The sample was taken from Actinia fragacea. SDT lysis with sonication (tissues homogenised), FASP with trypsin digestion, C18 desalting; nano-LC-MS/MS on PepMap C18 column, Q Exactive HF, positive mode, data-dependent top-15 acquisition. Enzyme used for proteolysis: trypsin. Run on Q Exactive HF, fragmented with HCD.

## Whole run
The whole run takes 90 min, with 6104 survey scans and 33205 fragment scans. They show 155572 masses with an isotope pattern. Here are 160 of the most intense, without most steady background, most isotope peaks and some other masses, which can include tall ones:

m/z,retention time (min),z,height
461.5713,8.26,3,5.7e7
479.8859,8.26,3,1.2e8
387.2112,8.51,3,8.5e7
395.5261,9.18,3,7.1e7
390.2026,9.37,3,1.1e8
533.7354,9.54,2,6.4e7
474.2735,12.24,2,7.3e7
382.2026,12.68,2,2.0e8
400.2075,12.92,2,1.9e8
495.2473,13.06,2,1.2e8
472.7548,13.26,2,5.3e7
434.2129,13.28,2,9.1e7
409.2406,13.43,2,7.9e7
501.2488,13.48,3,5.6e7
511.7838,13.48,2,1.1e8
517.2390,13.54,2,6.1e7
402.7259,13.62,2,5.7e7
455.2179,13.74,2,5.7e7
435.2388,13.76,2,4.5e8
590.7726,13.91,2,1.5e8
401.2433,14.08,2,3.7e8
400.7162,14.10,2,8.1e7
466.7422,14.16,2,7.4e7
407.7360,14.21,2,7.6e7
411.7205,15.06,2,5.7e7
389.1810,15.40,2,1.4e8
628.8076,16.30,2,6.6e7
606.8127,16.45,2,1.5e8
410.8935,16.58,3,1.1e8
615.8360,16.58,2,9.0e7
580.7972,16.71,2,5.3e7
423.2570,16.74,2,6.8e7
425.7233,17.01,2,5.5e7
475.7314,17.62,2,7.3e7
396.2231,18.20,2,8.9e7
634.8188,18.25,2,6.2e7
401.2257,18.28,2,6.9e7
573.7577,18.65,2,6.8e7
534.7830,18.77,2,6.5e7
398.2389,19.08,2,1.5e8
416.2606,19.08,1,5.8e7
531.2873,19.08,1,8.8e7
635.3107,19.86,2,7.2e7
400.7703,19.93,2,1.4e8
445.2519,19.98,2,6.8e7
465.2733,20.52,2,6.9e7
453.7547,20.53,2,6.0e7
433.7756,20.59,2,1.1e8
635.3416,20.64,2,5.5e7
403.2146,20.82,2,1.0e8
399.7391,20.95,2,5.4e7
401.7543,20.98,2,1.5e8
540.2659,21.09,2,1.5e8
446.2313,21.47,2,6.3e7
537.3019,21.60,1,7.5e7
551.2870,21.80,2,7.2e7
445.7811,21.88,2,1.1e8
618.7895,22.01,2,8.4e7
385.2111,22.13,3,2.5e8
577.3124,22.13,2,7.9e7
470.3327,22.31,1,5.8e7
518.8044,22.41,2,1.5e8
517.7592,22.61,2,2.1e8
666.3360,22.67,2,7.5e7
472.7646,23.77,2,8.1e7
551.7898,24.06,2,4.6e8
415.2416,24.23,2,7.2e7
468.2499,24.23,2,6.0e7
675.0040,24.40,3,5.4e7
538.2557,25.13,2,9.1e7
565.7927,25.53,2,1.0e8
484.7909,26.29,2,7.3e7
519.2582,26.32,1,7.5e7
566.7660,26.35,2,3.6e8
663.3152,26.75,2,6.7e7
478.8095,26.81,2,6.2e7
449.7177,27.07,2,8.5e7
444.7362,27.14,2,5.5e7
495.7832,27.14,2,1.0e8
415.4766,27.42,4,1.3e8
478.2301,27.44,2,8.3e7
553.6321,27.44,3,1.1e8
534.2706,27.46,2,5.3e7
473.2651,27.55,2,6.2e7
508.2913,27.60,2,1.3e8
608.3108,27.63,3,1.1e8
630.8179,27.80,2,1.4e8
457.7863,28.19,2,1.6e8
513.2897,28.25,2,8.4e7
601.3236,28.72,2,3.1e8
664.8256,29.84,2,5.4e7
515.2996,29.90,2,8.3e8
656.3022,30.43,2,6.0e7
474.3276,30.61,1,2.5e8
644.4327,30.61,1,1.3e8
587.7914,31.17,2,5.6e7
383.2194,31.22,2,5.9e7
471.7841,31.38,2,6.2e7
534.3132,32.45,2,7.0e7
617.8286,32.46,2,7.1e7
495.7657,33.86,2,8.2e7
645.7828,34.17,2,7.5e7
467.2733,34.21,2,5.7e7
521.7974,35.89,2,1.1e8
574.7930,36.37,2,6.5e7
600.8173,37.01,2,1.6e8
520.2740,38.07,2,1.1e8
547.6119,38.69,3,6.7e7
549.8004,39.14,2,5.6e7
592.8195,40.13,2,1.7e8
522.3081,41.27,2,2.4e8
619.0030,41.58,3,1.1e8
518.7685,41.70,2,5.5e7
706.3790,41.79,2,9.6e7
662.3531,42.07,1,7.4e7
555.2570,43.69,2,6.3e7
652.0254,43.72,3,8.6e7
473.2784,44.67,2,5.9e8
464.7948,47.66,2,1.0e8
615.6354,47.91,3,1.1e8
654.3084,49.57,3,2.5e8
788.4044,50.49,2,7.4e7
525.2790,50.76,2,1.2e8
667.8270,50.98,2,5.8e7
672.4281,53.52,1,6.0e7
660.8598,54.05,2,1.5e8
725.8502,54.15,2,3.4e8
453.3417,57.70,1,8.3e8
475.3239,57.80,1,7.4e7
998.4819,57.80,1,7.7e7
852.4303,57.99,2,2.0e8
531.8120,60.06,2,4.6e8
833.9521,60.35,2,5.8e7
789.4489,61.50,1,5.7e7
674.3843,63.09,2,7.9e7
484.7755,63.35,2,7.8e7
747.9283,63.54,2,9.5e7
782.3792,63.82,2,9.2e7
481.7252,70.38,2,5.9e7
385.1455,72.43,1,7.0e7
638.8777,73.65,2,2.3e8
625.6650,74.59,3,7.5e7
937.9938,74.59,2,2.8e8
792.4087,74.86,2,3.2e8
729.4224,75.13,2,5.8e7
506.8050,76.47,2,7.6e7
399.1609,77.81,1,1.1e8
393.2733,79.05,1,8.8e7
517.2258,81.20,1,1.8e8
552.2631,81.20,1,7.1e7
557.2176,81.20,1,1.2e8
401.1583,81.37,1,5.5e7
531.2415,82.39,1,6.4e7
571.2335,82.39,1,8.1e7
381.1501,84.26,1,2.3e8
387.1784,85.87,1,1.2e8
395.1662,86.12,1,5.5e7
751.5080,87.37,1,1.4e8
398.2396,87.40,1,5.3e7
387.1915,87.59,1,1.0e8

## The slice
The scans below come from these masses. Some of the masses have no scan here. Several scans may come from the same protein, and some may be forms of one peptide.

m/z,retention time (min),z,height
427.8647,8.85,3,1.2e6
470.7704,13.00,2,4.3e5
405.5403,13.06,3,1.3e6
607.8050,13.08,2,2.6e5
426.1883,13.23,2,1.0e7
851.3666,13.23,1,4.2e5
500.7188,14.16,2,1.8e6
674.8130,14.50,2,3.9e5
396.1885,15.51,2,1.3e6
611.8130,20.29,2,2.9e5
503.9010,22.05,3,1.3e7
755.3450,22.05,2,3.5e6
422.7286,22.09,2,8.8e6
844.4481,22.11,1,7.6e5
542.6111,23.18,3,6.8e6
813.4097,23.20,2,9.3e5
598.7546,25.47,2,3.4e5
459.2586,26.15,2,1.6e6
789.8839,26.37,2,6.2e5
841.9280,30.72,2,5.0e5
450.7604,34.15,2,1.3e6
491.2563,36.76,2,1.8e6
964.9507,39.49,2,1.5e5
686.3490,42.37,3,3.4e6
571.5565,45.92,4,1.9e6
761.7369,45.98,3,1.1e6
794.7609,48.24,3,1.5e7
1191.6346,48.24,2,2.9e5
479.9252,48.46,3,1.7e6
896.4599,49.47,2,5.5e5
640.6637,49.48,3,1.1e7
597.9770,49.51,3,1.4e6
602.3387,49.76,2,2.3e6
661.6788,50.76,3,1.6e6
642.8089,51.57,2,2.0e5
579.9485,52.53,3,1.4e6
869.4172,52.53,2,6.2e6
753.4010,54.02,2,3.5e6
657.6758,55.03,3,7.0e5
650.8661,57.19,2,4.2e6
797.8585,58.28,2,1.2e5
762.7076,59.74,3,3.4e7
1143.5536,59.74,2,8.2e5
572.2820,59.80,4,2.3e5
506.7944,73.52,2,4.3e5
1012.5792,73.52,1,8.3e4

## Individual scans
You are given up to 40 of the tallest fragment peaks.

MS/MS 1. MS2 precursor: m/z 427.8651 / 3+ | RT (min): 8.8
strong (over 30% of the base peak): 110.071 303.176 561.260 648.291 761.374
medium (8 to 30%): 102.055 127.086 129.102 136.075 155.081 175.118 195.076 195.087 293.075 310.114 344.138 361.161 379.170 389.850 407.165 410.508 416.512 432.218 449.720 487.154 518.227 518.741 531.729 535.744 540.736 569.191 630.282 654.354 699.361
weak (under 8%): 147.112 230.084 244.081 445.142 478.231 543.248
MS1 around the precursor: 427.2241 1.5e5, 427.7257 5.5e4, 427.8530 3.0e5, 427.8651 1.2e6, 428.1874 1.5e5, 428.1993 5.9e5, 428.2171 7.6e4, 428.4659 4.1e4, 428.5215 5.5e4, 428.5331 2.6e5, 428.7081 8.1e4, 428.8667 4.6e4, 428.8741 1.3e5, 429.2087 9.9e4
Peak assignments: y1 +R (175.12); y2 +Q (303.18); y3 +E (432.22); y4 +E (561.26); y5 +S (648.29); y6 +L (761.37); y7²⁺ +H (449.72); y8²⁺ +G (478.23); y9²⁺ +D (535.74); y10³⁺ +P (389.85); b7²⁺ (361.16); y4-H2O (543.25); y5-H2O (630.28); b2-NH3 (195.08); internal GH (195.09); internal DGH (310.11); internal PDGH (407.17); Imm-E (102.06); Imm-H (110.07)
Rank 1: NPDGHLSEEQR
Match confidence: confident, 99%
Alternatives: n/a

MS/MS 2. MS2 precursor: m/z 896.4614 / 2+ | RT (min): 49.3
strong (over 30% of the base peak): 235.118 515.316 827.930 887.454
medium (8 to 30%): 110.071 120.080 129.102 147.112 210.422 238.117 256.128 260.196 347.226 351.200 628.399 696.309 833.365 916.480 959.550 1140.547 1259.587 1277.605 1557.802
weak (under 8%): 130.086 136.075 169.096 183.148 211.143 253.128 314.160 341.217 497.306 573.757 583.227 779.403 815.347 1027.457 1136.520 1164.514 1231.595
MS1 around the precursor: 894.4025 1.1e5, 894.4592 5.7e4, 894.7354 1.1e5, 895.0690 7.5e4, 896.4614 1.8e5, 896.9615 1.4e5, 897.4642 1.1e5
Peak assignments: y1 +K (147.11); y2 +L (260.20); y3 +S (347.23); y5 +PA (515.32); y6 +L (628.40); y9 +PSF (959.55); y14 (1557.80); y14²⁺ (779.40); y15²⁺ +P (827.93); b2 +HP (235.12); b7 (833.37); b10 +PSF (1164.51); b11 +L (1277.61); y1-H2O (129.10); y1-NH3 (130.09); y5-H2O (497.31); b3-H2O (314.16); b10-H2O²⁺ (573.76); b11-H2O (1259.59); a10 (1136.52); precursor-H2O²⁺ (887.45); internal PA (169.10); internal IP-CO (183.15); internal IP (211.14); internal PAS-H2O (238.12); internal PAS (256.13); internal PPC(cam)NN (583.23); internal PPC(cam)NNI (696.31); Imm-H (110.07); Imm-F (120.08)
Rank 1: HPPC(cam)NNIPSFLPASLK
Match confidence: confident, 99%
Alternatives: n/a

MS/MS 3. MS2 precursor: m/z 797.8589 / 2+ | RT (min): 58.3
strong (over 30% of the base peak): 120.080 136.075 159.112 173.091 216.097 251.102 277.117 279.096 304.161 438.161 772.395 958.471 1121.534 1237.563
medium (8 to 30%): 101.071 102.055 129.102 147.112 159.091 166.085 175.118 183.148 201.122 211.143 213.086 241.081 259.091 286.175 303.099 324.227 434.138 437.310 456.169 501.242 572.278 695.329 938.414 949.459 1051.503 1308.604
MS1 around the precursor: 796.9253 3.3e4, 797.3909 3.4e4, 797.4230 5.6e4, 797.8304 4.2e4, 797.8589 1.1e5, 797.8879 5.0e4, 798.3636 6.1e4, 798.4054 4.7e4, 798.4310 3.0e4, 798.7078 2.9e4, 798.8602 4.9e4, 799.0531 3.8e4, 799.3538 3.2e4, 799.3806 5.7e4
Peak assignments: y1 +R (175.12); y3 +YY (501.24); y4 +A (572.28); y6 +SL (772.40); y7 +W (958.47); y8 +Y (1121.53); b2 +EE (259.09); b2-H2O (241.08); b4-H2O (456.17); a1 (102.06); Imm-Y (136.08); Imm-W (159.09)
Rank 1: EENTYWSLAYYR
Match confidence: confident, 99%
Alternatives: n/a

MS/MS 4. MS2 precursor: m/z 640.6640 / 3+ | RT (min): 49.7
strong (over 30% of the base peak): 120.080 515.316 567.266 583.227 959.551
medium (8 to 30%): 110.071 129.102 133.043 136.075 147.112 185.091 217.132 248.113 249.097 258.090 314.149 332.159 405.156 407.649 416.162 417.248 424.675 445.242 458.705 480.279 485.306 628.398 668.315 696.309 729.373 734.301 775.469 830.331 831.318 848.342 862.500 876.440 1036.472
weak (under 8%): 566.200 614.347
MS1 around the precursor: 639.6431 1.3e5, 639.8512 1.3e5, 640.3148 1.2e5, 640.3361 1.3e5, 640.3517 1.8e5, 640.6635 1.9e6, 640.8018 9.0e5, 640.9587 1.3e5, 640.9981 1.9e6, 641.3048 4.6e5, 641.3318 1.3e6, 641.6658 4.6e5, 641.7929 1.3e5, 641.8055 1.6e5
Against scan 2, the neutral mass is about 128.06 Da heavier. The two peak together, so the shorter may have broken off the longer in the ion source. The peaks in common include that scan's y1, y5, y6 and y9.
Peak assignments: y1 +K (147.11); y5 (515.32); y6 +L (628.40); y7 +F (775.47); y8 +S (862.50); y9 +P (959.55); y9²⁺ (480.28); b6 (734.30); b7 +N (848.34); b7²⁺ (424.68); y1-H2O (129.10); b2-H2O (248.11); b2-NH3 (249.10); b7-H2O (830.33); b7-NH3 (831.32); b7-NH3²⁺ (416.16); internal PS (185.09); internal PC(cam) (258.09); internal PSF-H2O (314.15); internal PSF (332.16); internal IPSF (445.24); internal PPC(cam)NN (583.23); internal PPC(cam)NNI (696.31); Imm-H (110.07); Imm-F (120.08); Imm-C(cam) (133.04)
Rank 1: QHPPC(cam)NNIPSFLPASLK
Match confidence: confident, 99%
Alternatives: n/a

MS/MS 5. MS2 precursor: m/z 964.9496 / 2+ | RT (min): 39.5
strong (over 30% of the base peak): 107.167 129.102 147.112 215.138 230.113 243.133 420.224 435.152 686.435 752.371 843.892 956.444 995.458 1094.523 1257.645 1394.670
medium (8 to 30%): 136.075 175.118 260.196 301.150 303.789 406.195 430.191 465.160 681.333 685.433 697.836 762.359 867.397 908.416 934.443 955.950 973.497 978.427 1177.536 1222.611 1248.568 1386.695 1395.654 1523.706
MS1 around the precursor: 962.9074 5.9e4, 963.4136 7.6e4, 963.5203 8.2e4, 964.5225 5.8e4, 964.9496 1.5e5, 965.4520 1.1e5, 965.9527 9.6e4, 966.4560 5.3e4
Peak assignments: y1 +K (147.11); y2 +I (260.20); y3 +C(cam) (420.22); y5 +NF (681.33); y6 +A (752.37); y7 +D (867.40); y8 +Q (995.46); y9 +V (1094.52); y10 +K (1222.61); y12 +GD (1394.67); y12²⁺ (697.84); y13 +E (1523.71); y13²⁺ (762.36); y14²⁺ +Y (843.89); y15²⁺ +E (908.42); b2 +IE (243.13); b3 +Y (406.20); b8 (934.44); b10 +QD (1177.54); b11 +A (1248.57); y1-H2O (129.10); y8-NH3 (978.43); a2 (215.14); precursor-H2O²⁺ (955.95); precursor-NH3²⁺ (956.44); internal GDK (301.15); internal EGDK (430.19); internal YEGD (465.16); Imm-Y (136.08)
Rank 1: IEYEGDKVQDANFC(cam)IK
Match confidence: confident, 99%
Alternatives: n/a

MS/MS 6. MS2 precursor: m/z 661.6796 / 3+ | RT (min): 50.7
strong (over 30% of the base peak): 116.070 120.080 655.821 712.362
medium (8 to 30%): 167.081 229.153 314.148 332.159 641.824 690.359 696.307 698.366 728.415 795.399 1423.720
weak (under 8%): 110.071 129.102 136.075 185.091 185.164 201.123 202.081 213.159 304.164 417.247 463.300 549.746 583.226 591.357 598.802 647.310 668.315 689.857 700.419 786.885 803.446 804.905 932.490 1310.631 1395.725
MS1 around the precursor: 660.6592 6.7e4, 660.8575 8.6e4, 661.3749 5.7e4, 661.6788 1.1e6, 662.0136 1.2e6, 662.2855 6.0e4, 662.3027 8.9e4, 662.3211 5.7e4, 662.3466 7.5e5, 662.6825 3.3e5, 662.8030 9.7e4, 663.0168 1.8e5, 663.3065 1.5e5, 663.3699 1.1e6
Peak assignments: y1 +P (116.07); y2 +L (229.15); b2 +VI (213.16); b4 +LH (463.30); b5 +Q (591.36); b6 +H (728.42); b10²⁺ (598.80); b11 +N (1310.63); b11²⁺ (655.82); b12 +I (1423.72); b12²⁺ (712.36); b11-NH3²⁺ (647.31); b14-H2O²⁺ (795.40); a2 (185.16); a6 (700.42); a12 (1395.73); internal PS-H2O (167.08); internal PS (185.09); internal PSF-H2O (314.15); internal PSF (332.16); internal PPC(cam)NN (583.23); internal PPC(cam)NNI (696.31); Imm-H (110.07); Imm-F (120.08)
Rank 1: VILHQHPPC(cam)NNIPSFLP
Match confidence: confident, 99%
Alternatives: n/a

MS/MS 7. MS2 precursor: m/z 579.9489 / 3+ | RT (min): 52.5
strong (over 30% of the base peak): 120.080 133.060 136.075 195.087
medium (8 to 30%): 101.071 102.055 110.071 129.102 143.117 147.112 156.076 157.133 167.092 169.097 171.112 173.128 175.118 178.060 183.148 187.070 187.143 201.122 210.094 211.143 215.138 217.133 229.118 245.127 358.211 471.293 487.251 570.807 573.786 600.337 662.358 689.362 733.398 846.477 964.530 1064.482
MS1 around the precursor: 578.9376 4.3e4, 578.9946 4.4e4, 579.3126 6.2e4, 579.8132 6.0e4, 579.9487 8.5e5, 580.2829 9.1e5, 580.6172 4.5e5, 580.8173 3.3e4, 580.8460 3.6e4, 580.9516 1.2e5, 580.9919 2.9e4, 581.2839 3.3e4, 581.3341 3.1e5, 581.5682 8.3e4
Peak assignments: y1 +N (133.06); b2 +LP (211.14); b3 +F (358.21); b4 +I (471.29); b5 +E (600.34); b9 (1064.48); y2-NH3 (187.07); a2 (183.15); internal PFIE (487.25); Imm-Q (101.07); Imm-E (102.06); Imm-F (120.08); Imm-Y (136.08)
Rank 1: LPFIEYEGDKVQDAN
Match confidence: fairly confident, 90%
Alternatives: n/a

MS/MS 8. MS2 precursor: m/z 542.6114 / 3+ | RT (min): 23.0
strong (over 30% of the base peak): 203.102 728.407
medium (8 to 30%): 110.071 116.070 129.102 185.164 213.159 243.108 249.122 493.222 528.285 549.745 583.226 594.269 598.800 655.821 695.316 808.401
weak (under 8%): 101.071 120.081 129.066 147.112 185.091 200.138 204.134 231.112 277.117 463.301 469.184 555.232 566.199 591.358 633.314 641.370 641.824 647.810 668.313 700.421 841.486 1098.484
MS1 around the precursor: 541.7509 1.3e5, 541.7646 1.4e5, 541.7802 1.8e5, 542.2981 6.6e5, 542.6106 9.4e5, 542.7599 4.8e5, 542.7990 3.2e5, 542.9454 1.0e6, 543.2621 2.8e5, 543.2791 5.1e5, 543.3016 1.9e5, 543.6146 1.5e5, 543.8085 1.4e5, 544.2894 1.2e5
Against scan 6, the neutral mass is about 357.20 Da lighter. Shared peaks include that scan's b2, b4, b5, b10²⁺ and b11²⁺.
Peak assignments: y2 +PS (203.10); b2 +VI (213.16); b4 +LH (463.30); b5 +Q (591.36); b10²⁺ (598.80); b11²⁺ +N (655.82); y2-H2O (185.09); a2 (185.16); internal PPC(cam)N (469.18); internal PPC(cam)NN (583.23); Imm-Q (101.07); Imm-H (110.07)
Rank 1: VILHQHPPC(cam)NNIPS
Match confidence: confident, 99%
Alternatives: n/a

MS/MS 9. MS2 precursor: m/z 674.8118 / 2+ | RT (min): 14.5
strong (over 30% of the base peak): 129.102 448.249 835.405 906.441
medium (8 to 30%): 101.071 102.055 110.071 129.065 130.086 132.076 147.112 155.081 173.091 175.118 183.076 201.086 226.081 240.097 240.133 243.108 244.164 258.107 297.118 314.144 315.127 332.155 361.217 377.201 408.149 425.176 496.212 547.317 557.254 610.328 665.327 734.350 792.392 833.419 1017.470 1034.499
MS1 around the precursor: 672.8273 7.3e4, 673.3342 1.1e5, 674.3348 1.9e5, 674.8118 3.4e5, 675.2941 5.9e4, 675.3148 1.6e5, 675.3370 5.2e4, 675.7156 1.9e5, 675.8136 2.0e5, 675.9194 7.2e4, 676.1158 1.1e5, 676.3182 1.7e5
Peak assignments: y1 +R (175.12); y3 +SV (361.22); y4 +S (448.25); y5 +V (547.32); y7 +C(cam)Q (835.41); y8 +A (906.44); y9 +Q (1034.50); b2 +EA (201.09); b3 +N (315.13); y9-NH3 (1017.47); b2-H2O (183.08); b3-H2O (297.12); b4-H2O (425.18); b5-H2O (496.21); a1 (102.06); a2 (173.09); internal NQ (243.11); internal ANQ (314.14); Imm-Q (101.07)
Rank 1: EANQAC(cam)QVSSVR
Match confidence: fairly confident, 90%
Alternatives: n/a

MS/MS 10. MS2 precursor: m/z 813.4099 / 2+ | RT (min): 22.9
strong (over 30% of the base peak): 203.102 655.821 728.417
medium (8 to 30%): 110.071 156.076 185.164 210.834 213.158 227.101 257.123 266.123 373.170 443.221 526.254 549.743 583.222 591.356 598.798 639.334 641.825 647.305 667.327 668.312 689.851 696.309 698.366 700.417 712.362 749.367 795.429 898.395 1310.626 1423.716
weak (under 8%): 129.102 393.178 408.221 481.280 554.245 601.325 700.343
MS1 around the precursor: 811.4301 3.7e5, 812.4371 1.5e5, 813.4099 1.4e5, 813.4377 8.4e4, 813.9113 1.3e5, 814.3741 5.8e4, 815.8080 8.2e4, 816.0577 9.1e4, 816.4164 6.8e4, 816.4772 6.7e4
The same neutral mass as scan 8, at another charge and at about the same time. Shared peaks include that scan's b2, b5, b10²⁺, b11²⁺ and y2.
Peak assignments: y2 +PS (203.10); y8 (898.40); b2 +VI (213.16); b5 +LHQ (591.36); b6 +H (728.42); b10²⁺ (598.80); b11 +N (1310.63); b11²⁺ (655.82); b12 +I (1423.72); b12²⁺ (712.36); y5-H2O (526.25); b11-NH3²⁺ (647.31); a2 (185.16); a6 (700.42); internal HQ (266.12); internal PPC(cam)NN (583.22); internal PPC(cam)NNI (696.31); Imm-H (110.07)
Rank 1: VILHQHPPC(cam)NNIPS
Match confidence: fairly confident, 85%
Alternatives: n/a

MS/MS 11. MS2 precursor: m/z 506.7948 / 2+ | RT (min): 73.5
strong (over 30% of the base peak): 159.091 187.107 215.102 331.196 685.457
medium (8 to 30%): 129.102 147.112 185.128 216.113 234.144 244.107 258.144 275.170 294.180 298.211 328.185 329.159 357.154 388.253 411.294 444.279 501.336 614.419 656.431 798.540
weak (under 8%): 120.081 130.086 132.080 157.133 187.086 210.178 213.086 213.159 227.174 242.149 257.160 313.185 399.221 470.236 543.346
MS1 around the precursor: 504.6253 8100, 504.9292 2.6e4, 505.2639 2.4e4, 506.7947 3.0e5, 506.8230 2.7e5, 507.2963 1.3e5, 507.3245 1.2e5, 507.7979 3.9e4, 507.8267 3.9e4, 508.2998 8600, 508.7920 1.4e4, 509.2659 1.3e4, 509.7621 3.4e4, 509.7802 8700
Peak assignments: y1 +K (147.11); y2 +S (234.14); y3 +P (331.20); y4 +I (444.28); y5 +V (543.35); y6 +I (656.43); b3 +(ac)-AGW (357.15); b4 +I (470.24); y1-H2O (129.10); y1-NH3 (130.09); y3-H2O (313.19); a3 (329.16); Imm-W (159.09)
Rank 1: (ac)-AGWIVIPSK
Match confidence: confident, 99%
Alternatives: n/a
Another precursor seems to contribute: DVLALLLQK [z=2] - b2 (215.10); y2 (275.17); b3 (328.19); y3 (388.25); b4 (399.22); y4 (501.34); y5 (614.42); y6 (685.46); y7 (798.54)

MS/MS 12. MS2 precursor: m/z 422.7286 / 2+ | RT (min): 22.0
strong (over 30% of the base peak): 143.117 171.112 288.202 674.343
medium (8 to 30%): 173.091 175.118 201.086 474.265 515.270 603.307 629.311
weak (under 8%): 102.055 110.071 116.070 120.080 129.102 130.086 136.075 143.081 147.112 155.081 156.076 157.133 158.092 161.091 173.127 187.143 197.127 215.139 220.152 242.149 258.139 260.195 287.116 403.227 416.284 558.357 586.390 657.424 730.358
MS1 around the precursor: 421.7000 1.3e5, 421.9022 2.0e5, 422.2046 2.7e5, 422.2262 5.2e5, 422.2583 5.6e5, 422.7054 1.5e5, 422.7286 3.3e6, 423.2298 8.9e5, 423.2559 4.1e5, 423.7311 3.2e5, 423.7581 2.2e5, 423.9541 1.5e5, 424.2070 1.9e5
Peak assignments: y1 +R (175.12); y2 +L (288.20); y3 +D (403.23); y4 +A (474.27); y5 +E (603.31); y6 +A (674.34); b2 +GI (171.11); b3 +A (242.15); y1-NH3 (158.09); a2 (143.12); internal AE-CO (173.09); internal AE (201.09); Imm-E (102.06)
Rank 1: GIAEADLR
Match confidence: confident, 99%
Alternatives: n/a

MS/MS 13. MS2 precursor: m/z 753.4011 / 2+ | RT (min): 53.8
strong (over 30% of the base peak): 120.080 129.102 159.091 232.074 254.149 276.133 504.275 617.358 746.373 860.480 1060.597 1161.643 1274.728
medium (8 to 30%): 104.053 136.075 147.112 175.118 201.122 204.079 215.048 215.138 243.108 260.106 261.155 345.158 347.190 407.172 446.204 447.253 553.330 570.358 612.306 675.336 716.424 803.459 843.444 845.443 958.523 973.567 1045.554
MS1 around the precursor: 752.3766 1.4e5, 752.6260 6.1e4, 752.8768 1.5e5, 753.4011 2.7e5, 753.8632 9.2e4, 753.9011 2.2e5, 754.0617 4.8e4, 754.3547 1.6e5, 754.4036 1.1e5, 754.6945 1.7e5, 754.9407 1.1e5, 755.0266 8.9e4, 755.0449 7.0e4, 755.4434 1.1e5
Peak assignments: y1 +K (147.11); y2 +N (261.16); y4 +SV (447.25); y5 +G (504.28); y6 +I (617.36); y7 +V (716.42); y8 +S (803.46); y9 +G (860.48); y10 +L (973.57); y11 +S (1060.60); y12 +T (1161.64); y13 +L (1274.73); b2 +AC(cam) (232.07); b3 +L (345.16); b4 +T (446.20); y1-H2O (129.10); y9-NH3 (843.44); a2 (204.08); internal SL (201.12); internal LT (215.14)
Rank 1: AC(cam)LTSLGSVIGSVNK
Match confidence: leaning, 75%
Alternatives: n/a

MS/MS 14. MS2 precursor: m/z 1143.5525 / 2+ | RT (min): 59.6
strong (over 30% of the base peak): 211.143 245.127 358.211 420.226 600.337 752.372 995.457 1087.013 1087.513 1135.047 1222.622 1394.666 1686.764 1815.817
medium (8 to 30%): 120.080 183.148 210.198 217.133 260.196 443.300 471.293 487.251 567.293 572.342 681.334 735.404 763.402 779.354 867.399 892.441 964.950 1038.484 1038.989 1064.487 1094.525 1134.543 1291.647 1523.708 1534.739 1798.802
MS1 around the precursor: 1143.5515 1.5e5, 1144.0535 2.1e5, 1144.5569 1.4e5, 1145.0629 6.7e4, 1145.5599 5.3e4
Against scan 5, this peptide measures about 357.21 Da heavier. The peaks in common include that scan's y5, y6, y7, y8, y9, y10, y12 and y13. Shifted by that mass, divided by the ion's charge: that scan's b2 to 600.34 (b5 here), b3 to 763.40 (b6 here), b8 to 1291.65 (b11 here), b10 to 1534.74 (b13 here), y15²⁺ to 1087.01 (y18²⁺ here).
Peak assignments: y2 +IK (260.20); y3 +C(cam) (420.23); y4 +F (567.29); y5 +N (681.33); y6 +A (752.37); y7 +D (867.40); y8 +Q (995.46); y9 +V (1094.53); y10 +K (1222.62); y12 +GD (1394.67); y13 +E (1523.71); y14 +Y (1686.76); y15 +E (1815.82); y16²⁺ +I (964.95); y17²⁺ +F (1038.48); y18²⁺ +P (1087.01); b2 +LP (211.14); b3 +F (358.21); b4 +I (471.29); b5 +E (600.34); b6 +Y (763.40); b7 +E (892.44); b9 +GD (1064.49); b11 +KV (1291.65); b13 +QD (1534.74); y15-NH3 (1798.80); a2 (183.15); a4 (443.30); a5 (572.34); a6 (735.40); precursor-H2O²⁺ (1134.54); precursor-NH3²⁺ (1135.05); internal PF-CO (217.13); internal PF (245.13); internal PFIE (487.25); internal PFIEYE (779.35); Imm-F (120.08); y17²⁺ iso1 (1038.99); y18²⁺ iso1 (1087.51)
Rank 1: LPFIEYEGDKVQDANFC(cam)IK
Match confidence: confident, 99%
Alternatives: n/a

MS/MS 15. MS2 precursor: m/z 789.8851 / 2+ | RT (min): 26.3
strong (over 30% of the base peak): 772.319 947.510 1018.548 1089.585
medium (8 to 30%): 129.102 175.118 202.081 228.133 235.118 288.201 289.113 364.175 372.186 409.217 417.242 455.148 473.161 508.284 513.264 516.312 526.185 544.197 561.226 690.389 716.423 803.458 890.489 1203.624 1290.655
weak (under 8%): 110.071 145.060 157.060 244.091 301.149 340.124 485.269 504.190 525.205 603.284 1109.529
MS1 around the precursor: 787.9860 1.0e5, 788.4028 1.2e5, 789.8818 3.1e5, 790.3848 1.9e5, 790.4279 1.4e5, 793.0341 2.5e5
Peak assignments: y1 +R (175.12); y2 +L (288.20); y3 +E (417.24); y4 +V (516.31); y6 +TV (716.42); y7 +S (803.46); y8 +S (890.49); y9 +G (947.51); y10 +A (1018.55); y11 +A (1089.59); y12 +N (1203.62); y13 +S (1290.66); b2 +SG (145.06); b3 +G (202.08); b4 +S (289.11); b7 +SNA (561.23); b6-NH3 (473.16); b7-NH3 (544.20)
Rank 1: SGGSSNAAGSSTVVELR
Match confidence: confident, 99%
Alternatives: n/a

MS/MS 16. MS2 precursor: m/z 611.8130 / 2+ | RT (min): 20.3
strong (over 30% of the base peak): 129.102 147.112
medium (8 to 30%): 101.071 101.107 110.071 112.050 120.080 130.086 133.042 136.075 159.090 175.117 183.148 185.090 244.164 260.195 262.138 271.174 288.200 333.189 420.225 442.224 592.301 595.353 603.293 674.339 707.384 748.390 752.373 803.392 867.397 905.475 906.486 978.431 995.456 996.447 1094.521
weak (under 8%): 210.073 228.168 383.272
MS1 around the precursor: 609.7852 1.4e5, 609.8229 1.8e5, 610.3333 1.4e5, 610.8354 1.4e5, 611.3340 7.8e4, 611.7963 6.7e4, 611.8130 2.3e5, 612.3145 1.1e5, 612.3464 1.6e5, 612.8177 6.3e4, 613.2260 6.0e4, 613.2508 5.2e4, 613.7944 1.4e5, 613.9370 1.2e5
Against scan 5, this peptide measures about 706.27 Da lighter. Shared peaks include scan 5's y1, y2, y3, y6, y7, y8 and y9. Shifted by that mass: that scan's b8 to 228.17 (b2 here).
Peak assignments: y1 +K (147.11); y2 +I (260.20); y3 +C(cam) (420.23); y6 +ANF (752.37); y7 +D (867.40); y8 +Q (995.46); y9 +V (1094.52); b2 +KV (228.17); b7 (803.39); y1-H2O (129.10); y1-NH3 (130.09); y8-NH3 (978.43); a1 (101.11); precursor-NH3²⁺ (603.29); Imm-Q (101.07); Imm-F (120.08); Imm-C(cam) (133.04)
Rank 1: KVQDANFC(cam)IK
Match confidence: confident, 99%
Alternatives: n/a

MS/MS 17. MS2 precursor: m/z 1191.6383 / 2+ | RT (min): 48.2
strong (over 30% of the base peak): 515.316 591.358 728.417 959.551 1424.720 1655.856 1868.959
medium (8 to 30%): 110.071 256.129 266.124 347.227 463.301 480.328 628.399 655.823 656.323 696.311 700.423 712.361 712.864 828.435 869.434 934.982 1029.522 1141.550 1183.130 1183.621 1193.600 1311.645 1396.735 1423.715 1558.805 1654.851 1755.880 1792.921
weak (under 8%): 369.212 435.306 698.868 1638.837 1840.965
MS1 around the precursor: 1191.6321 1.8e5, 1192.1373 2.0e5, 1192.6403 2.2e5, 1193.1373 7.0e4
Relative to scan 6, this peptide measures about 399.25 Da heavier. Shared peaks include that scan's b4, b5, b6, b11²⁺, b12 and b12²⁺. Shifted by that mass: that scan's y1 to 515.32 (y5 here), y2 to 628.40 (y6 here).
Peak assignments: y3 +SLK (347.23); y5 +PA (515.32); y6 +L (628.40); y9 +PSF (959.55); y15 (1654.85); b4 (463.30); b5 +Q (591.36); b6 +H (728.42); b11²⁺ (655.82); b12 +I (1423.72); b12²⁺ (712.36); b15-NH3²⁺ (869.43); a4 (435.31); a6 (700.42); precursor-NH3²⁺ (1183.13); internal PAS (256.13); internal HQ (266.12); internal LPAS (369.21); internal PPC(cam)NNI (696.31); Imm-H (110.07); b11²⁺ iso1 (656.32); b12²⁺ iso1 (712.86); precursor-NH3²⁺ iso1 (1183.62); b12 iso1 (1424.72)
Rank 1: VILHQHPPC(cam)NNIPSFLPASLK
Match confidence: fairly confident, 90%
Alternatives: n/a

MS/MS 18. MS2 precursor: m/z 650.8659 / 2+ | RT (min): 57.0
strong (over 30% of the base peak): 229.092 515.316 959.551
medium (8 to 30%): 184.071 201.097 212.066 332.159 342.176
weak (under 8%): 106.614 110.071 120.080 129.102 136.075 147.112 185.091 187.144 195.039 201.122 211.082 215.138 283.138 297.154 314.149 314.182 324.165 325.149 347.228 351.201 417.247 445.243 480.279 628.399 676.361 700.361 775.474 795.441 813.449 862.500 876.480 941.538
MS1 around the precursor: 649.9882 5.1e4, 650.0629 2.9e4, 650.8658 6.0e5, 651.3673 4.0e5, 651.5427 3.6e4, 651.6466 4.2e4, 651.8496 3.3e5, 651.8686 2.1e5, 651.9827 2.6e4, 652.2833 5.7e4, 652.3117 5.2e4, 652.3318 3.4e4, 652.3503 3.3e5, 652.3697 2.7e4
Compared with scan 2, this peptide measures about 491.19 Da lighter. Shared peaks include scan 2's y1, y3, y5, y6 and y9. Shifted by that mass: scan 2's b7 to 342.18 (b3 here).
Peak assignments: y1 +K (147.11); y3 +SL (347.23); y5 +PA (515.32); y6 +L (628.40); y7 +F (775.47); y8 +S (862.50); y9 +P (959.55); y9²⁺ (480.28); b2 +NN (229.09); b3 +I (342.18); y1-H2O (129.10); y9-H2O (941.54); b2-H2O (211.08); b2-NH3 (212.07); b3-H2O (324.17); b3-NH3 (325.15); a2 (201.10); a3 (314.18); internal PS (185.09); internal SL (201.12); internal PSF-H2O (314.15); internal PSF (332.16); internal IPSF (445.24); Imm-F (120.08)
Rank 1: NNIPSFLPASLK
Match confidence: confident, 99%
Alternatives: n/a

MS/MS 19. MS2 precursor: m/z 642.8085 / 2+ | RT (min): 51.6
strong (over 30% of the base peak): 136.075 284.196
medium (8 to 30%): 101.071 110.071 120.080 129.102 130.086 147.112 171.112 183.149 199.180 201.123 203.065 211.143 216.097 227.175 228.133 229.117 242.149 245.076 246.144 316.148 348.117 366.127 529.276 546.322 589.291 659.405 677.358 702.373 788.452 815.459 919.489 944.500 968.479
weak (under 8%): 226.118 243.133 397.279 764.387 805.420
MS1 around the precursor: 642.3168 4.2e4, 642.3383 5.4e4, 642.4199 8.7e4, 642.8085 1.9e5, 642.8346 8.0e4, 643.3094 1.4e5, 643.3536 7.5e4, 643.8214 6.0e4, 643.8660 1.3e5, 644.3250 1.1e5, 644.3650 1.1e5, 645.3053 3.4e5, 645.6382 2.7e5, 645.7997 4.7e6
Peak assignments: y1 +K (147.11); y5 (546.32); y6 +L (659.41); y7 +E (788.45); y8 +M (919.49); b2 +DS (203.07); b3 +Y (366.13); y1-H2O (129.10); y1-NH3 (130.09); b3-H2O (348.12); Imm-Y (136.08)
Rank 1: DSYMELTANLK
Match confidence: confident, 99%
Alternatives: n/a

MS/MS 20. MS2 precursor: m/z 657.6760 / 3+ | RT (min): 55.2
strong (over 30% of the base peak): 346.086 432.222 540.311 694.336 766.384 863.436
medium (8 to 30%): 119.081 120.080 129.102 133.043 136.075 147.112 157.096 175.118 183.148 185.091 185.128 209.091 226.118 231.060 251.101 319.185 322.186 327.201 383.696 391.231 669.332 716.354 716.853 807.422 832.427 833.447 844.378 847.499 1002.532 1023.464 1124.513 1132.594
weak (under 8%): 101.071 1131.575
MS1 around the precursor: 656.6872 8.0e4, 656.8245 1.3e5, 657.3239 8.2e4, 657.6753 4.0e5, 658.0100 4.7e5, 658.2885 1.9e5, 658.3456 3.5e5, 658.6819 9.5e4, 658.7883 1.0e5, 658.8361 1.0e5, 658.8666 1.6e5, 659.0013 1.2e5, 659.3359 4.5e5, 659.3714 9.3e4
Peak assignments: y1 +R (175.12); y2 +F (322.19); y3²⁺ +E (226.12); y5 +AF (669.33); y6 +P (766.38); y6²⁺ (383.70); y7 +P (863.44); y7²⁺ (432.22); y8 +C(cam) (1023.46); y9 +T (1124.51); y12²⁺ +PPI (716.35); b5 (540.31); b6²⁺ +P (319.19); b8 +PI (847.50); internal PS-CO (157.10); internal PS (185.09); Imm-F (120.08); Imm-C(cam) (133.04); y12²⁺ iso1 (716.85)
Rank 1: NKPSIPPITC(cam)PPAFEFR
Match confidence: confident, 99%
Alternatives: n/a

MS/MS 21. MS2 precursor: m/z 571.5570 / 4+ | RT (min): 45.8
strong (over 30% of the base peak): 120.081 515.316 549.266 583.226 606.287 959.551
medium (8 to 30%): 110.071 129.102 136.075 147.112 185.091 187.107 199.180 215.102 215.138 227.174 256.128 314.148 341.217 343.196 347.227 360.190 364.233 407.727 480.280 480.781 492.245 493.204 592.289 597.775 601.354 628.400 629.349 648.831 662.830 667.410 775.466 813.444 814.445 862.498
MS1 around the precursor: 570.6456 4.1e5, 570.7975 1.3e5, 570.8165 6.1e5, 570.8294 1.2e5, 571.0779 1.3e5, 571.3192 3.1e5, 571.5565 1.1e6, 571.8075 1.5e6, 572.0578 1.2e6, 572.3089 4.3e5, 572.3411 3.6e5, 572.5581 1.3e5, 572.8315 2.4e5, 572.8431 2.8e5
Relative to scan 17, this peptide measures about 99.06 Da lighter. Recurring here: scan 17's y3, y5, y6 and y9. Shifted by that mass, divided by the ion's charge: that scan's b4 to 364.23 (b3 here), b6 to 629.35 (b5 here), b11²⁺ to 606.29 (b10²⁺ here), b12²⁺ to 662.83 (b11²⁺ here).
Peak assignments: y1 +K (147.11); y3 +SL (347.23); y5 +PA (515.32); y6 +L (628.40); y7 +F (775.47); y8 +S (862.50); y9 +P (959.55); y9²⁺ (480.28); b2 +IL (227.17); b3 +H (364.23); b5 +QH (629.35); b8²⁺ +PPC(cam) (492.25); b9²⁺ +N (549.27); b10²⁺ +N (606.29); b11²⁺ +I (662.83); y1-H2O (129.10); b10-NH3²⁺ (597.78); a2 (199.18); a5 (601.35); internal PS (185.09); internal PAS (256.13); internal PPC(cam)NN (583.23); Imm-H (110.07); Imm-F (120.08); y9²⁺ iso1 (480.78)
Rank 1: ILHQHPPC(cam)NNIPSFLPASLK
Match confidence: confident, 99%
Alternatives: n/a

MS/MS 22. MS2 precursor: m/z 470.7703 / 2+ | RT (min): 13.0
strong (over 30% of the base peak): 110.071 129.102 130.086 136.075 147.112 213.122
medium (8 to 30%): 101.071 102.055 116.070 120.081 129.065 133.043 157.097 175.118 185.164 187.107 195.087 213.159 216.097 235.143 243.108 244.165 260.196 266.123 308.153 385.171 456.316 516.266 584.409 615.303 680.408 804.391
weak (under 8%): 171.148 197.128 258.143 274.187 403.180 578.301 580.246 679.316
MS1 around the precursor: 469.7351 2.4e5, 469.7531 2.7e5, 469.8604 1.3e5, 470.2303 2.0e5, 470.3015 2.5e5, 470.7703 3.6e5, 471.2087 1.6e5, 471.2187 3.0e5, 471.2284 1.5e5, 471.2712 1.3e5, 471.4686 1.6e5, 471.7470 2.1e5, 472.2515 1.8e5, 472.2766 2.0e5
Peak assignments: y1 +P (116.07); y2 +P (213.12); y5 +HQH (615.30); y5²⁺ (308.15); b2 +VI (213.16); a2 (185.16); internal HQH (403.18); internal LHQH (516.27); Imm-Q (101.07); Imm-H (110.07)
Rank 1: VILHQHPP
Match confidence: fairly confident, 95%
Alternatives: n/a

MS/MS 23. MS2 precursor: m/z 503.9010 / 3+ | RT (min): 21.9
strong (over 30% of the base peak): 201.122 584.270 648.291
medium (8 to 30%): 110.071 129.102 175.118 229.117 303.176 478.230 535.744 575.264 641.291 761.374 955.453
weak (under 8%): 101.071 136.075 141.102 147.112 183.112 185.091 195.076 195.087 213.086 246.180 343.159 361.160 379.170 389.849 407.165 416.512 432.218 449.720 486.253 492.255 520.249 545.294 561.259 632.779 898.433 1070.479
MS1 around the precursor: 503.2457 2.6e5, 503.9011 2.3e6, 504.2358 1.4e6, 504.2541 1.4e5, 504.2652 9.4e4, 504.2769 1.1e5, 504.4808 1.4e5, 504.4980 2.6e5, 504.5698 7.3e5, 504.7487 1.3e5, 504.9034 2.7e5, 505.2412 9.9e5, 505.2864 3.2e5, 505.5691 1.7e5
Against scan 1, the neutral mass is about 228.11 Da heavier. Recurring here: scan 1's y3, y4, y5, y6, y7²⁺, y8²⁺, y9²⁺ and y10³⁺.
Peak assignments: y1 +R (175.12); y2 +Q (303.18); y3 +E (432.22); y4 +E (561.26); y5 +S (648.29); y6 +L (761.37); y7 +H (898.43); y7²⁺ (449.72); y8 +G (955.45); y8²⁺ (478.23); y9 +D (1070.48); y9²⁺ (535.74); y10²⁺ +P (584.27); y10³⁺ (389.85); y11²⁺ +N (641.29); b2 +DL (229.12); b3 +N (343.16); y10-H2O²⁺ (575.26); y11-NH3²⁺ (632.78); a2 (201.12); internal PD-CO (185.09); internal GH (195.09); internal PD (213.09); internal PDGH (407.17); internal PDGHL (520.25); Imm-Q (101.07); Imm-H (110.07)
Rank 1: DLNPDGHLSEEQR
Match confidence: confident, 99%
Alternatives: n/a

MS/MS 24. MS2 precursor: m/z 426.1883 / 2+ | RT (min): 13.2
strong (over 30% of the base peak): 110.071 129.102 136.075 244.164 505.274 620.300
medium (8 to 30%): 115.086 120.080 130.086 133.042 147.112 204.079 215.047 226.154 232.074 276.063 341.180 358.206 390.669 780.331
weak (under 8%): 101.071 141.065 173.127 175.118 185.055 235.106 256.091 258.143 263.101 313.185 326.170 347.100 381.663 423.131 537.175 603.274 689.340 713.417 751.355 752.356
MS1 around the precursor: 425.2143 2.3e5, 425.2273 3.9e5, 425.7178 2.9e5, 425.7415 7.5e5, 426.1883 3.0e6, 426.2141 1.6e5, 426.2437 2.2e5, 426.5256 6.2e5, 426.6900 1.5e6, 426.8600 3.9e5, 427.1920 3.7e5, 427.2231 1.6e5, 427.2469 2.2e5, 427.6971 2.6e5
Peak assignments: y1 +K (147.11); y2 +P (244.16); y3 +N (358.21); y4 +F (505.27); y5 +D (620.30); y6 +C(cam) (780.33); y6²⁺ (390.67); b2 +AC(cam) (232.07); b3 +D (347.10); y1-H2O (129.10); y1-NH3 (130.09); y2-H2O (226.15); y3-NH3 (341.18); y5-NH3 (603.27); y6-H2O²⁺ (381.66); a2 (204.08); internal DF-CO (235.11); internal DF (263.10); internal C(cam)D (276.06); internal C(cam)DF (423.13); internal C(cam)DFN (537.18); Imm-F (120.08); Imm-C(cam) (133.04)
Rank 1: AC(cam)DFNPK
Match confidence: confident, 99%
Alternatives: n/a

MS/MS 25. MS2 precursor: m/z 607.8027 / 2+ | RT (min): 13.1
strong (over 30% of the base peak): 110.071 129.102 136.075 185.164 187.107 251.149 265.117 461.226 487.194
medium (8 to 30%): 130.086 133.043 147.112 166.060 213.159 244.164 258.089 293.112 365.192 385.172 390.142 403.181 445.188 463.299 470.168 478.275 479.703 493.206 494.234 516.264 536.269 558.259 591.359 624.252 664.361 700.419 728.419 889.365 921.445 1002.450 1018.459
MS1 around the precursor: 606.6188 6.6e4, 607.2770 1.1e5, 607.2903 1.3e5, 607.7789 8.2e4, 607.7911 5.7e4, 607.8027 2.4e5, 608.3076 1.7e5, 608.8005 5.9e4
Compared with scan 22, the neutral mass is about 274.06 Da heavier. Shared peaks include that scan's b2. Moved by the same mass, divided by the ion's charge: scan 22's y1 to 390.14 (y3 here), y2 to 487.19 (y4 here), y5 to 889.37 (y7 here), y5²⁺ to 445.19 (y7²⁺ here).
Peak assignments: y3 +PC(cam)N (390.14); y4 +P (487.19); y5 +H (624.25); y7 +HQ (889.37); y7²⁺ (445.19); y8 +L (1002.45); b2 +VI (213.16); b4 +LH (463.30); b5 +Q (591.36); b6 +H (728.42); y4-NH3 (470.17); a2 (185.16); a6 (700.42); internal LH (251.15); internal PC(cam) (258.09); internal HQH (403.18); internal LHQH (516.26); Imm-H (110.07); Imm-C(cam) (133.04)
Rank 1: VILHQHPPC(cam)N
Match confidence: fairly confident, 90%
Alternatives: n/a

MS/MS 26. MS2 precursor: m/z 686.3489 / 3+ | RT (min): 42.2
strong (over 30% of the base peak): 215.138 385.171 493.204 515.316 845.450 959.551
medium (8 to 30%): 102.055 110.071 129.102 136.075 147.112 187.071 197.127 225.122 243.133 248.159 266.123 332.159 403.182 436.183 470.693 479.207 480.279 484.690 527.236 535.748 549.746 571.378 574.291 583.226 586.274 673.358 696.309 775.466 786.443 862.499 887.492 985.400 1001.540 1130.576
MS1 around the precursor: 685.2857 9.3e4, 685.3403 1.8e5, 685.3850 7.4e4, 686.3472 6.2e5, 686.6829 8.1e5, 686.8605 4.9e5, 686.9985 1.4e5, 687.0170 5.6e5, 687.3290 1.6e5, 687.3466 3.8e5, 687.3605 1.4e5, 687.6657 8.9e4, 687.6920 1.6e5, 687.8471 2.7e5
Compared with scan 4, the neutral mass is about 137.05 Da heavier. The peaks in common include scan 4's y1, y5, y7, y8, y9 and y9²⁺. Shifted by that mass, divided by the ion's charge: scan 4's b7 to 985.40 (b8 here), b7²⁺ to 493.20 (b8²⁺ here).
Peak assignments: y1 +K (147.11); y5 (515.32); y7 +FL (775.47); y8 +S (862.50); y9 +P (959.55); y9²⁺ (480.28); b2 +HQ (266.12); b3 +H (403.18); b7²⁺ (436.18); b8 +N (985.40); b8²⁺ (493.20); b9²⁺ +I (549.75); y1-H2O (129.10); b3-H2O (385.17); b8-NH3²⁺ (484.69); internal PSF (332.16); internal PPC(cam)NN (583.23); internal PPC(cam)NNI (696.31); Imm-H (110.07)
Rank 1: HQHPPC(cam)NNIPSFLPASLK
Match confidence: confident, 99%
Alternatives: n/a

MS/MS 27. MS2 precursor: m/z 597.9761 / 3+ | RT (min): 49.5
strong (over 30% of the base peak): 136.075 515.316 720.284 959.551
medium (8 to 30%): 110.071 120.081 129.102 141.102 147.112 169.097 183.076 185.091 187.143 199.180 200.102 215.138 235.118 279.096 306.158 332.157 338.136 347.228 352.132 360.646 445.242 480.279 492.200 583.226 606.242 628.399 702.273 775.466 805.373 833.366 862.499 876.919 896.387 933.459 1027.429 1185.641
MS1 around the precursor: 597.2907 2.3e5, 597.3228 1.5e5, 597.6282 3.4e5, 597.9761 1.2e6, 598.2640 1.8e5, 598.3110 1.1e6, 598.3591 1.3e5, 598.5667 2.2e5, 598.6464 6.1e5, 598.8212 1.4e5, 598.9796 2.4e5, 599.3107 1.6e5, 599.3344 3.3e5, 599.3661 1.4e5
Same neutral mass as scan 2, at another charge and at about the same time. The peaks in common include that scan's b2, b7, y1, y3, y5, y6 and y9.
Peak assignments: y1 +K (147.11); y3 +SL (347.23); y5 +PA (515.32); y6 +L (628.40); y7 +F (775.47); y8 +S (862.50); y9 +P (959.55); y9²⁺ (480.28); b2 +HP (235.12); b4 +PC(cam) (492.20); b5 +N (606.24); b6 +N (720.28); b6²⁺ (360.65); b7 +I (833.37); y1-H2O (129.10); b6-H2O (702.27); b6-NH3²⁺ (352.13); a7 (805.37); internal PA-CO (141.10); internal PA (169.10); internal PS (185.09); internal PSF (332.16); internal IPSF (445.24); internal PPC(cam)NN (583.23); Imm-H (110.07); Imm-F (120.08)
Rank 1: HPPC(cam)NNIPSFLPASLK
Match confidence: confident, 99%
Alternatives: n/a

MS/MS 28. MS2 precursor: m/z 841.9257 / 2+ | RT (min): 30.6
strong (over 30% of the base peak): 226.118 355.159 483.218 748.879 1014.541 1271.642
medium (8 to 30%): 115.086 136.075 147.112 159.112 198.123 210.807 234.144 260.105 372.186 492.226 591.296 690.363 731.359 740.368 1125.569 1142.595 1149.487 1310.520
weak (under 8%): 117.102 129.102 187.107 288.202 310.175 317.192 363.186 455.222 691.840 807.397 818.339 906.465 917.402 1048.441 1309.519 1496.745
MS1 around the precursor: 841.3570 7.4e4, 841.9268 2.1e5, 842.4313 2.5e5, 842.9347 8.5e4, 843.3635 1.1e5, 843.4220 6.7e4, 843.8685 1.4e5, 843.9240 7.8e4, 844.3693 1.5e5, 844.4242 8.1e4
Peak assignments: y1 +K (147.11); y2 +S (234.14); y3 +E (363.19); y4 +E (492.23); y5 +V (591.30); y6 +V (690.36); y9 +PQV (1014.54); y10 +Q (1142.60); y11 +E (1271.64); y13 +PQ (1496.75); y13²⁺ (748.88); b2 +SV (187.11); y1-H2O (129.10); y10-NH3 (1125.57); y12-NH3²⁺ (691.84); y13-NH3²⁺ (740.37); a2 (159.11); internal PQ-CO (198.12); internal PQ (226.12); internal PQE (355.16); internal PQEQ (483.22)
Rank 1: SVPQEQPQVVVEESK
Match confidence: fairly confident, 90%
Alternatives: n/a

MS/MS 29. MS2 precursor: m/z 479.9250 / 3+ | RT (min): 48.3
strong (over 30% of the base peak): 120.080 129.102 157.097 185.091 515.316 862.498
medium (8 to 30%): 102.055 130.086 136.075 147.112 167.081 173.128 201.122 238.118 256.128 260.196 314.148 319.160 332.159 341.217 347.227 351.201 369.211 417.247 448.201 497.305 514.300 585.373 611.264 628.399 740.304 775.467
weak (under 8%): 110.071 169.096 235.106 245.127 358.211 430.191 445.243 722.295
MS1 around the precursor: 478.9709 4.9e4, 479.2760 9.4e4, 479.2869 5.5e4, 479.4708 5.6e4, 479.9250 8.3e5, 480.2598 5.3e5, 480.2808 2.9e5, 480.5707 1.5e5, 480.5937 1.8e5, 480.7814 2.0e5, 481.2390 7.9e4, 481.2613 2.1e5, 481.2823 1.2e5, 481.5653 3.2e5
Peak assignments: y1 +K (147.11); y3 +GD (319.16); y4 +E (448.20); y5 +Y (611.26); y6 +E (740.30); b5 (585.37); y1-H2O (129.10); y1-NH3 (130.09); y4-H2O (430.19); y6-H2O (722.30); b6-NH3²⁺ (341.22); internal LPF (358.21); Imm-E (102.06); Imm-F (120.08); Imm-Y (136.08)
Rank 1: VKLPFIEYEGDK
Match confidence: confident, 99%
Alternatives: n/a

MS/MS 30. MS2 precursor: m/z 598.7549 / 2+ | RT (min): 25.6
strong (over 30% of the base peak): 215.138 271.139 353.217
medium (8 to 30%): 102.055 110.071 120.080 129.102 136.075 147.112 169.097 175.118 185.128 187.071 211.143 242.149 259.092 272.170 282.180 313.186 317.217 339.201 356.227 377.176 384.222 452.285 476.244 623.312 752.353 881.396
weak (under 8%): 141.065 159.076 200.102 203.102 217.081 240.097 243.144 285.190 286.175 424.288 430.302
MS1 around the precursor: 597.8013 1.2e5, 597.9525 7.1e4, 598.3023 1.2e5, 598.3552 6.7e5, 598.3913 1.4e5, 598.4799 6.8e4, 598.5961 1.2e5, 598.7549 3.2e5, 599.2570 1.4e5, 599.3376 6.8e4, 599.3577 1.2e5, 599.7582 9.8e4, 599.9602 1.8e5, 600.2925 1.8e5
Peak assignments: y1 +R (175.12); y3 +SD (377.18); y4 +V (476.24); y5 +F (623.31); y6 +E (752.35); y7 +E (881.40); b2 +AD (187.07); a2 (159.08); Imm-E (102.06); Imm-F (120.08)
Rank 1: ADEEEFVSDR
Match confidence: confident, 99%
Alternatives: n/a

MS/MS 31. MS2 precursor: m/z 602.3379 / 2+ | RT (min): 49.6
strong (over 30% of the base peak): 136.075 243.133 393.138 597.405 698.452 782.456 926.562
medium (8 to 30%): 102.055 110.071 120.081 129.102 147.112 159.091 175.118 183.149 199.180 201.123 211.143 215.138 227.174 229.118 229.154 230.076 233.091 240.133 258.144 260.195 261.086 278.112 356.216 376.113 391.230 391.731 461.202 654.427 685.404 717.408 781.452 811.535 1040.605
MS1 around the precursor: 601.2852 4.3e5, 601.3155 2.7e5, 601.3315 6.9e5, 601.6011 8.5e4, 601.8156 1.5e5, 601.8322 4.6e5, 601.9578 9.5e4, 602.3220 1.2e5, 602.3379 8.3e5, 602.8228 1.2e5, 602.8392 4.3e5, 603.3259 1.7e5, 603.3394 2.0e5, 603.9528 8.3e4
Peak assignments: y1 +R (175.12); y5 (597.41); y6 +T (698.45); y7 +L (811.54); y8 +D (926.56); y9 +N (1040.61); b2 +YN (278.11); b3 +D (393.14); b2-NH3 (261.09); b3-NH3 (376.11); internal PI-CO (183.15); internal IL-CO (199.18); internal DL-CO (201.12); internal PI (211.14); internal LT (215.14); internal IL (227.17); internal DL (229.12); internal ND (230.08); Imm-Y (136.08)
Rank 1: YNDLTPILVR
Match confidence: confident, 99%
Alternatives: n/a

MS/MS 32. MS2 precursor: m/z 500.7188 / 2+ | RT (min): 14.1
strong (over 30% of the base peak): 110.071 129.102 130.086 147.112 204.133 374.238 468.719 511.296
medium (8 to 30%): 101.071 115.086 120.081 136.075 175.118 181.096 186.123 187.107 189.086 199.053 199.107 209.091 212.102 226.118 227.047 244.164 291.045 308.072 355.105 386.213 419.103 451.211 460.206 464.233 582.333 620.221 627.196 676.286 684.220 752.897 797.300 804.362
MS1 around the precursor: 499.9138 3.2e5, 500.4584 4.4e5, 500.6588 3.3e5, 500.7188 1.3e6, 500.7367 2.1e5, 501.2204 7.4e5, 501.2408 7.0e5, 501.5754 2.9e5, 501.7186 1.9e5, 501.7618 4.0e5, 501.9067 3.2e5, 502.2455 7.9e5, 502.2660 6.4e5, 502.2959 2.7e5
Peak assignments: y1 +K (147.11); y2 +G (204.13); y4 +GI (374.24); y5 +H (511.30); y6 +A (582.33); b2 +C(pyrocam)M(ox) (291.05); b3 +Q (419.10); b5 +AH (627.20); b6 +G (684.22); b7 +I (797.30); y1-H2O (129.10); y1-NH3 (130.09); y2-H2O (186.12); y2-NH3 (187.11); b2-CH4SO (227.05); b3-CH4SO (355.11); b6-CH4SO (620.22); precursor-CH4SO²⁺ (468.72); Imm-Q (101.07); Imm-H (110.07)
Rank 1: C(pyrocam)M(ox)QAHGIGK
Match confidence: fairly confident, 90%
Alternatives: n/a

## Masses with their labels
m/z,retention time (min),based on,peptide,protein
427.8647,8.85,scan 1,NPDGHLSEEQR,Failed axon connections homolog (A0A6P8HM51)
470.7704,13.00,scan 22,VILHQHPP,Failed axon connections homolog (A0A6P8HM51)
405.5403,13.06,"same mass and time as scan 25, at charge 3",VILHQHPPC(cam)N,Failed axon connections homolog (A0A6P8HM51)
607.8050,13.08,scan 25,VILHQHPPC(cam)N,Failed axon connections homolog (A0A6P8HM51)
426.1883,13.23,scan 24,AC(cam)DFNPK,Clathrin light chain (A0A6P8HQW3)
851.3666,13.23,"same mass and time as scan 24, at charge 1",AC(cam)DFNPK,Clathrin light chain (A0A6P8HQW3)
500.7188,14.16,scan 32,C(pyrocam)M(ox)QAHGIGK,Failed axon connections homolog (A0A6P8HM51)
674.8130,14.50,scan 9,EANQAC(cam)QVSSVR,Programmed cell death 6-interacting protein-like (A0A6P8IB78)
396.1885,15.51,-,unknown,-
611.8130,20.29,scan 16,KVQDANFC(cam)IK,Failed axon connections homolog (A0A6P8HM51)
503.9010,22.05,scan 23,DLNPDGHLSEEQR,Failed axon connections homolog (A0A6P8HM51)
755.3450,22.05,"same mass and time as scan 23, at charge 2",DLNPDGHLSEEQR,Failed axon connections homolog (A0A6P8HM51)
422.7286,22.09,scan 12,GIAEADLR,Failed axon connections homolog (A0A6P8HM51)
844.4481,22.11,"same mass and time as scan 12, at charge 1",GIAEADLR,Failed axon connections homolog (A0A6P8HM51)
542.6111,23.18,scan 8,VILHQHPPC(cam)NNIPS,Failed axon connections homolog (A0A6P8HM51)
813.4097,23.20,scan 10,VILHQHPPC(cam)NNIPS,Failed axon connections homolog (A0A6P8HM51)
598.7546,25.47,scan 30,ADEEEFVSDR,Clathrin light chain (A0A6P8HQW3)
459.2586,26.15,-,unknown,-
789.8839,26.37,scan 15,SGGSSNAAGSSTVVELR,Programmed cell death 6-interacting protein-like (A0A6P8IB78)
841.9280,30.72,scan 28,SVPQEQPQVVVEESK,Failed axon connections homolog (A0A6P8HM51)
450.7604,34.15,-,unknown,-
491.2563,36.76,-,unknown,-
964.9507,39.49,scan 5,IEYEGDKVQDANFC(cam)IK,Failed axon connections homolog (A0A6P8HM51)
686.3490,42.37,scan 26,HQHPPC(cam)NNIPSFLPASLK,Failed axon connections homolog (A0A6P8HM51)
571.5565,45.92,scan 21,ILHQHPPC(cam)NNIPSFLPASLK,Failed axon connections homolog (A0A6P8HM51)
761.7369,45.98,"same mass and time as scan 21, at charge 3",ILHQHPPC(cam)NNIPSFLPASLK,Failed axon connections homolog (A0A6P8HM51)
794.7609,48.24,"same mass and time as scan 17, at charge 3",VILHQHPPC(cam)NNIPSFLPASLK,Failed axon connections homolog (A0A6P8HM51)
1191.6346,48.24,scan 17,VILHQHPPC(cam)NNIPSFLPASLK,Failed axon connections homolog (A0A6P8HM51)
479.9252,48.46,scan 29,VKLPFIEYEGDK,Failed axon connections homolog (A0A6P8HM51)
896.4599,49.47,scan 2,HPPC(cam)NNIPSFLPASLK,Failed axon connections homolog (A0A6P8HM51)
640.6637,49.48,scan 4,QHPPC(cam)NNIPSFLPASLK,Failed axon connections homolog (A0A6P8HM51)
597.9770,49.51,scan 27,HPPC(cam)NNIPSFLPASLK,Failed axon connections homolog (A0A6P8HM51)
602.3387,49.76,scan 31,YNDLTPILVR,Programmed cell death 6-interacting protein-like (A0A6P8IB78)
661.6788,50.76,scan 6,VILHQHPPC(cam)NNIPSFLP,Failed axon connections homolog (A0A6P8HM51)
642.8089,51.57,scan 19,DSYMELTANLK,Programmed cell death 6-interacting protein-like (A0A6P8IB78)
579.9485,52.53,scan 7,LPFIEYEGDKVQDAN,Failed axon connections homolog (A0A6P8HM51)
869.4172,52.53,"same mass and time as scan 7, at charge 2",LPFIEYEGDKVQDAN,Failed axon connections homolog (A0A6P8HM51)
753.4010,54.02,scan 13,AC(cam)LTSLGSVIGSVNK (uncertain),-
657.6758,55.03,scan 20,NKPSIPPITC(cam)PPAFEFR,Sperm-associated antigen 17-like isoform X1 (A0A6P8HDG3)
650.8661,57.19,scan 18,NNIPSFLPASLK,Failed axon connections homolog (A0A6P8HM51)
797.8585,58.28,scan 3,EENTYWSLAYYR,Failed axon connections homolog (A0A6P8HM51)
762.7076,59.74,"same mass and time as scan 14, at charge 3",LPFIEYEGDKVQDANFC(cam)IK,Failed axon connections homolog (A0A6P8HM51)
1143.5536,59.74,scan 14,LPFIEYEGDKVQDANFC(cam)IK,Failed axon connections homolog (A0A6P8HM51)
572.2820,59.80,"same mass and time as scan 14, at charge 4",LPFIEYEGDKVQDANFC(cam)IK,Failed axon connections homolog (A0A6P8HM51)
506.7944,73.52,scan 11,(ac)-AGWIVIPSK,Programmed cell death 6-interacting protein-like (A0A6P8IB78)
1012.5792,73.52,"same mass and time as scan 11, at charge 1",(ac)-AGWIVIPSK,Programmed cell death 6-interacting protein-like (A0A6P8IB78)

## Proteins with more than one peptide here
- Scans 1, 2, 3, 4, 5, 6, 7, 8, 10, 12, 14, 16, 17, 18, 21, 22, 23, 25, 26, 27, 28, 29 and 32: 21 peptides of Failed axon connections homolog (LOC116292858, A0A6P8HM51, Actinia tenebrosa). These scans cover residues 7-21, 66-86, 111-131, 138-150, 161-172, 206-214 and 222-229 of its 402 residues.
- Scans 9, 11, 15, 19 and 31: 5 peptides of Programmed cell death 6-interacting protein-like (LOC116298363, A0A6P8IB78, Actinia tenebrosa). These scans cover residues 2-10, 223-234, 538-554, 663-673 and 679-688 of its 831 residues.
- Scans 24 and 30: 2 peptides of Clathrin light chain (LOC116291956, A0A6P8HQW3, Actinia tenebrosa). These scans cover residues 144-153 and 169-175 of its 201 residues.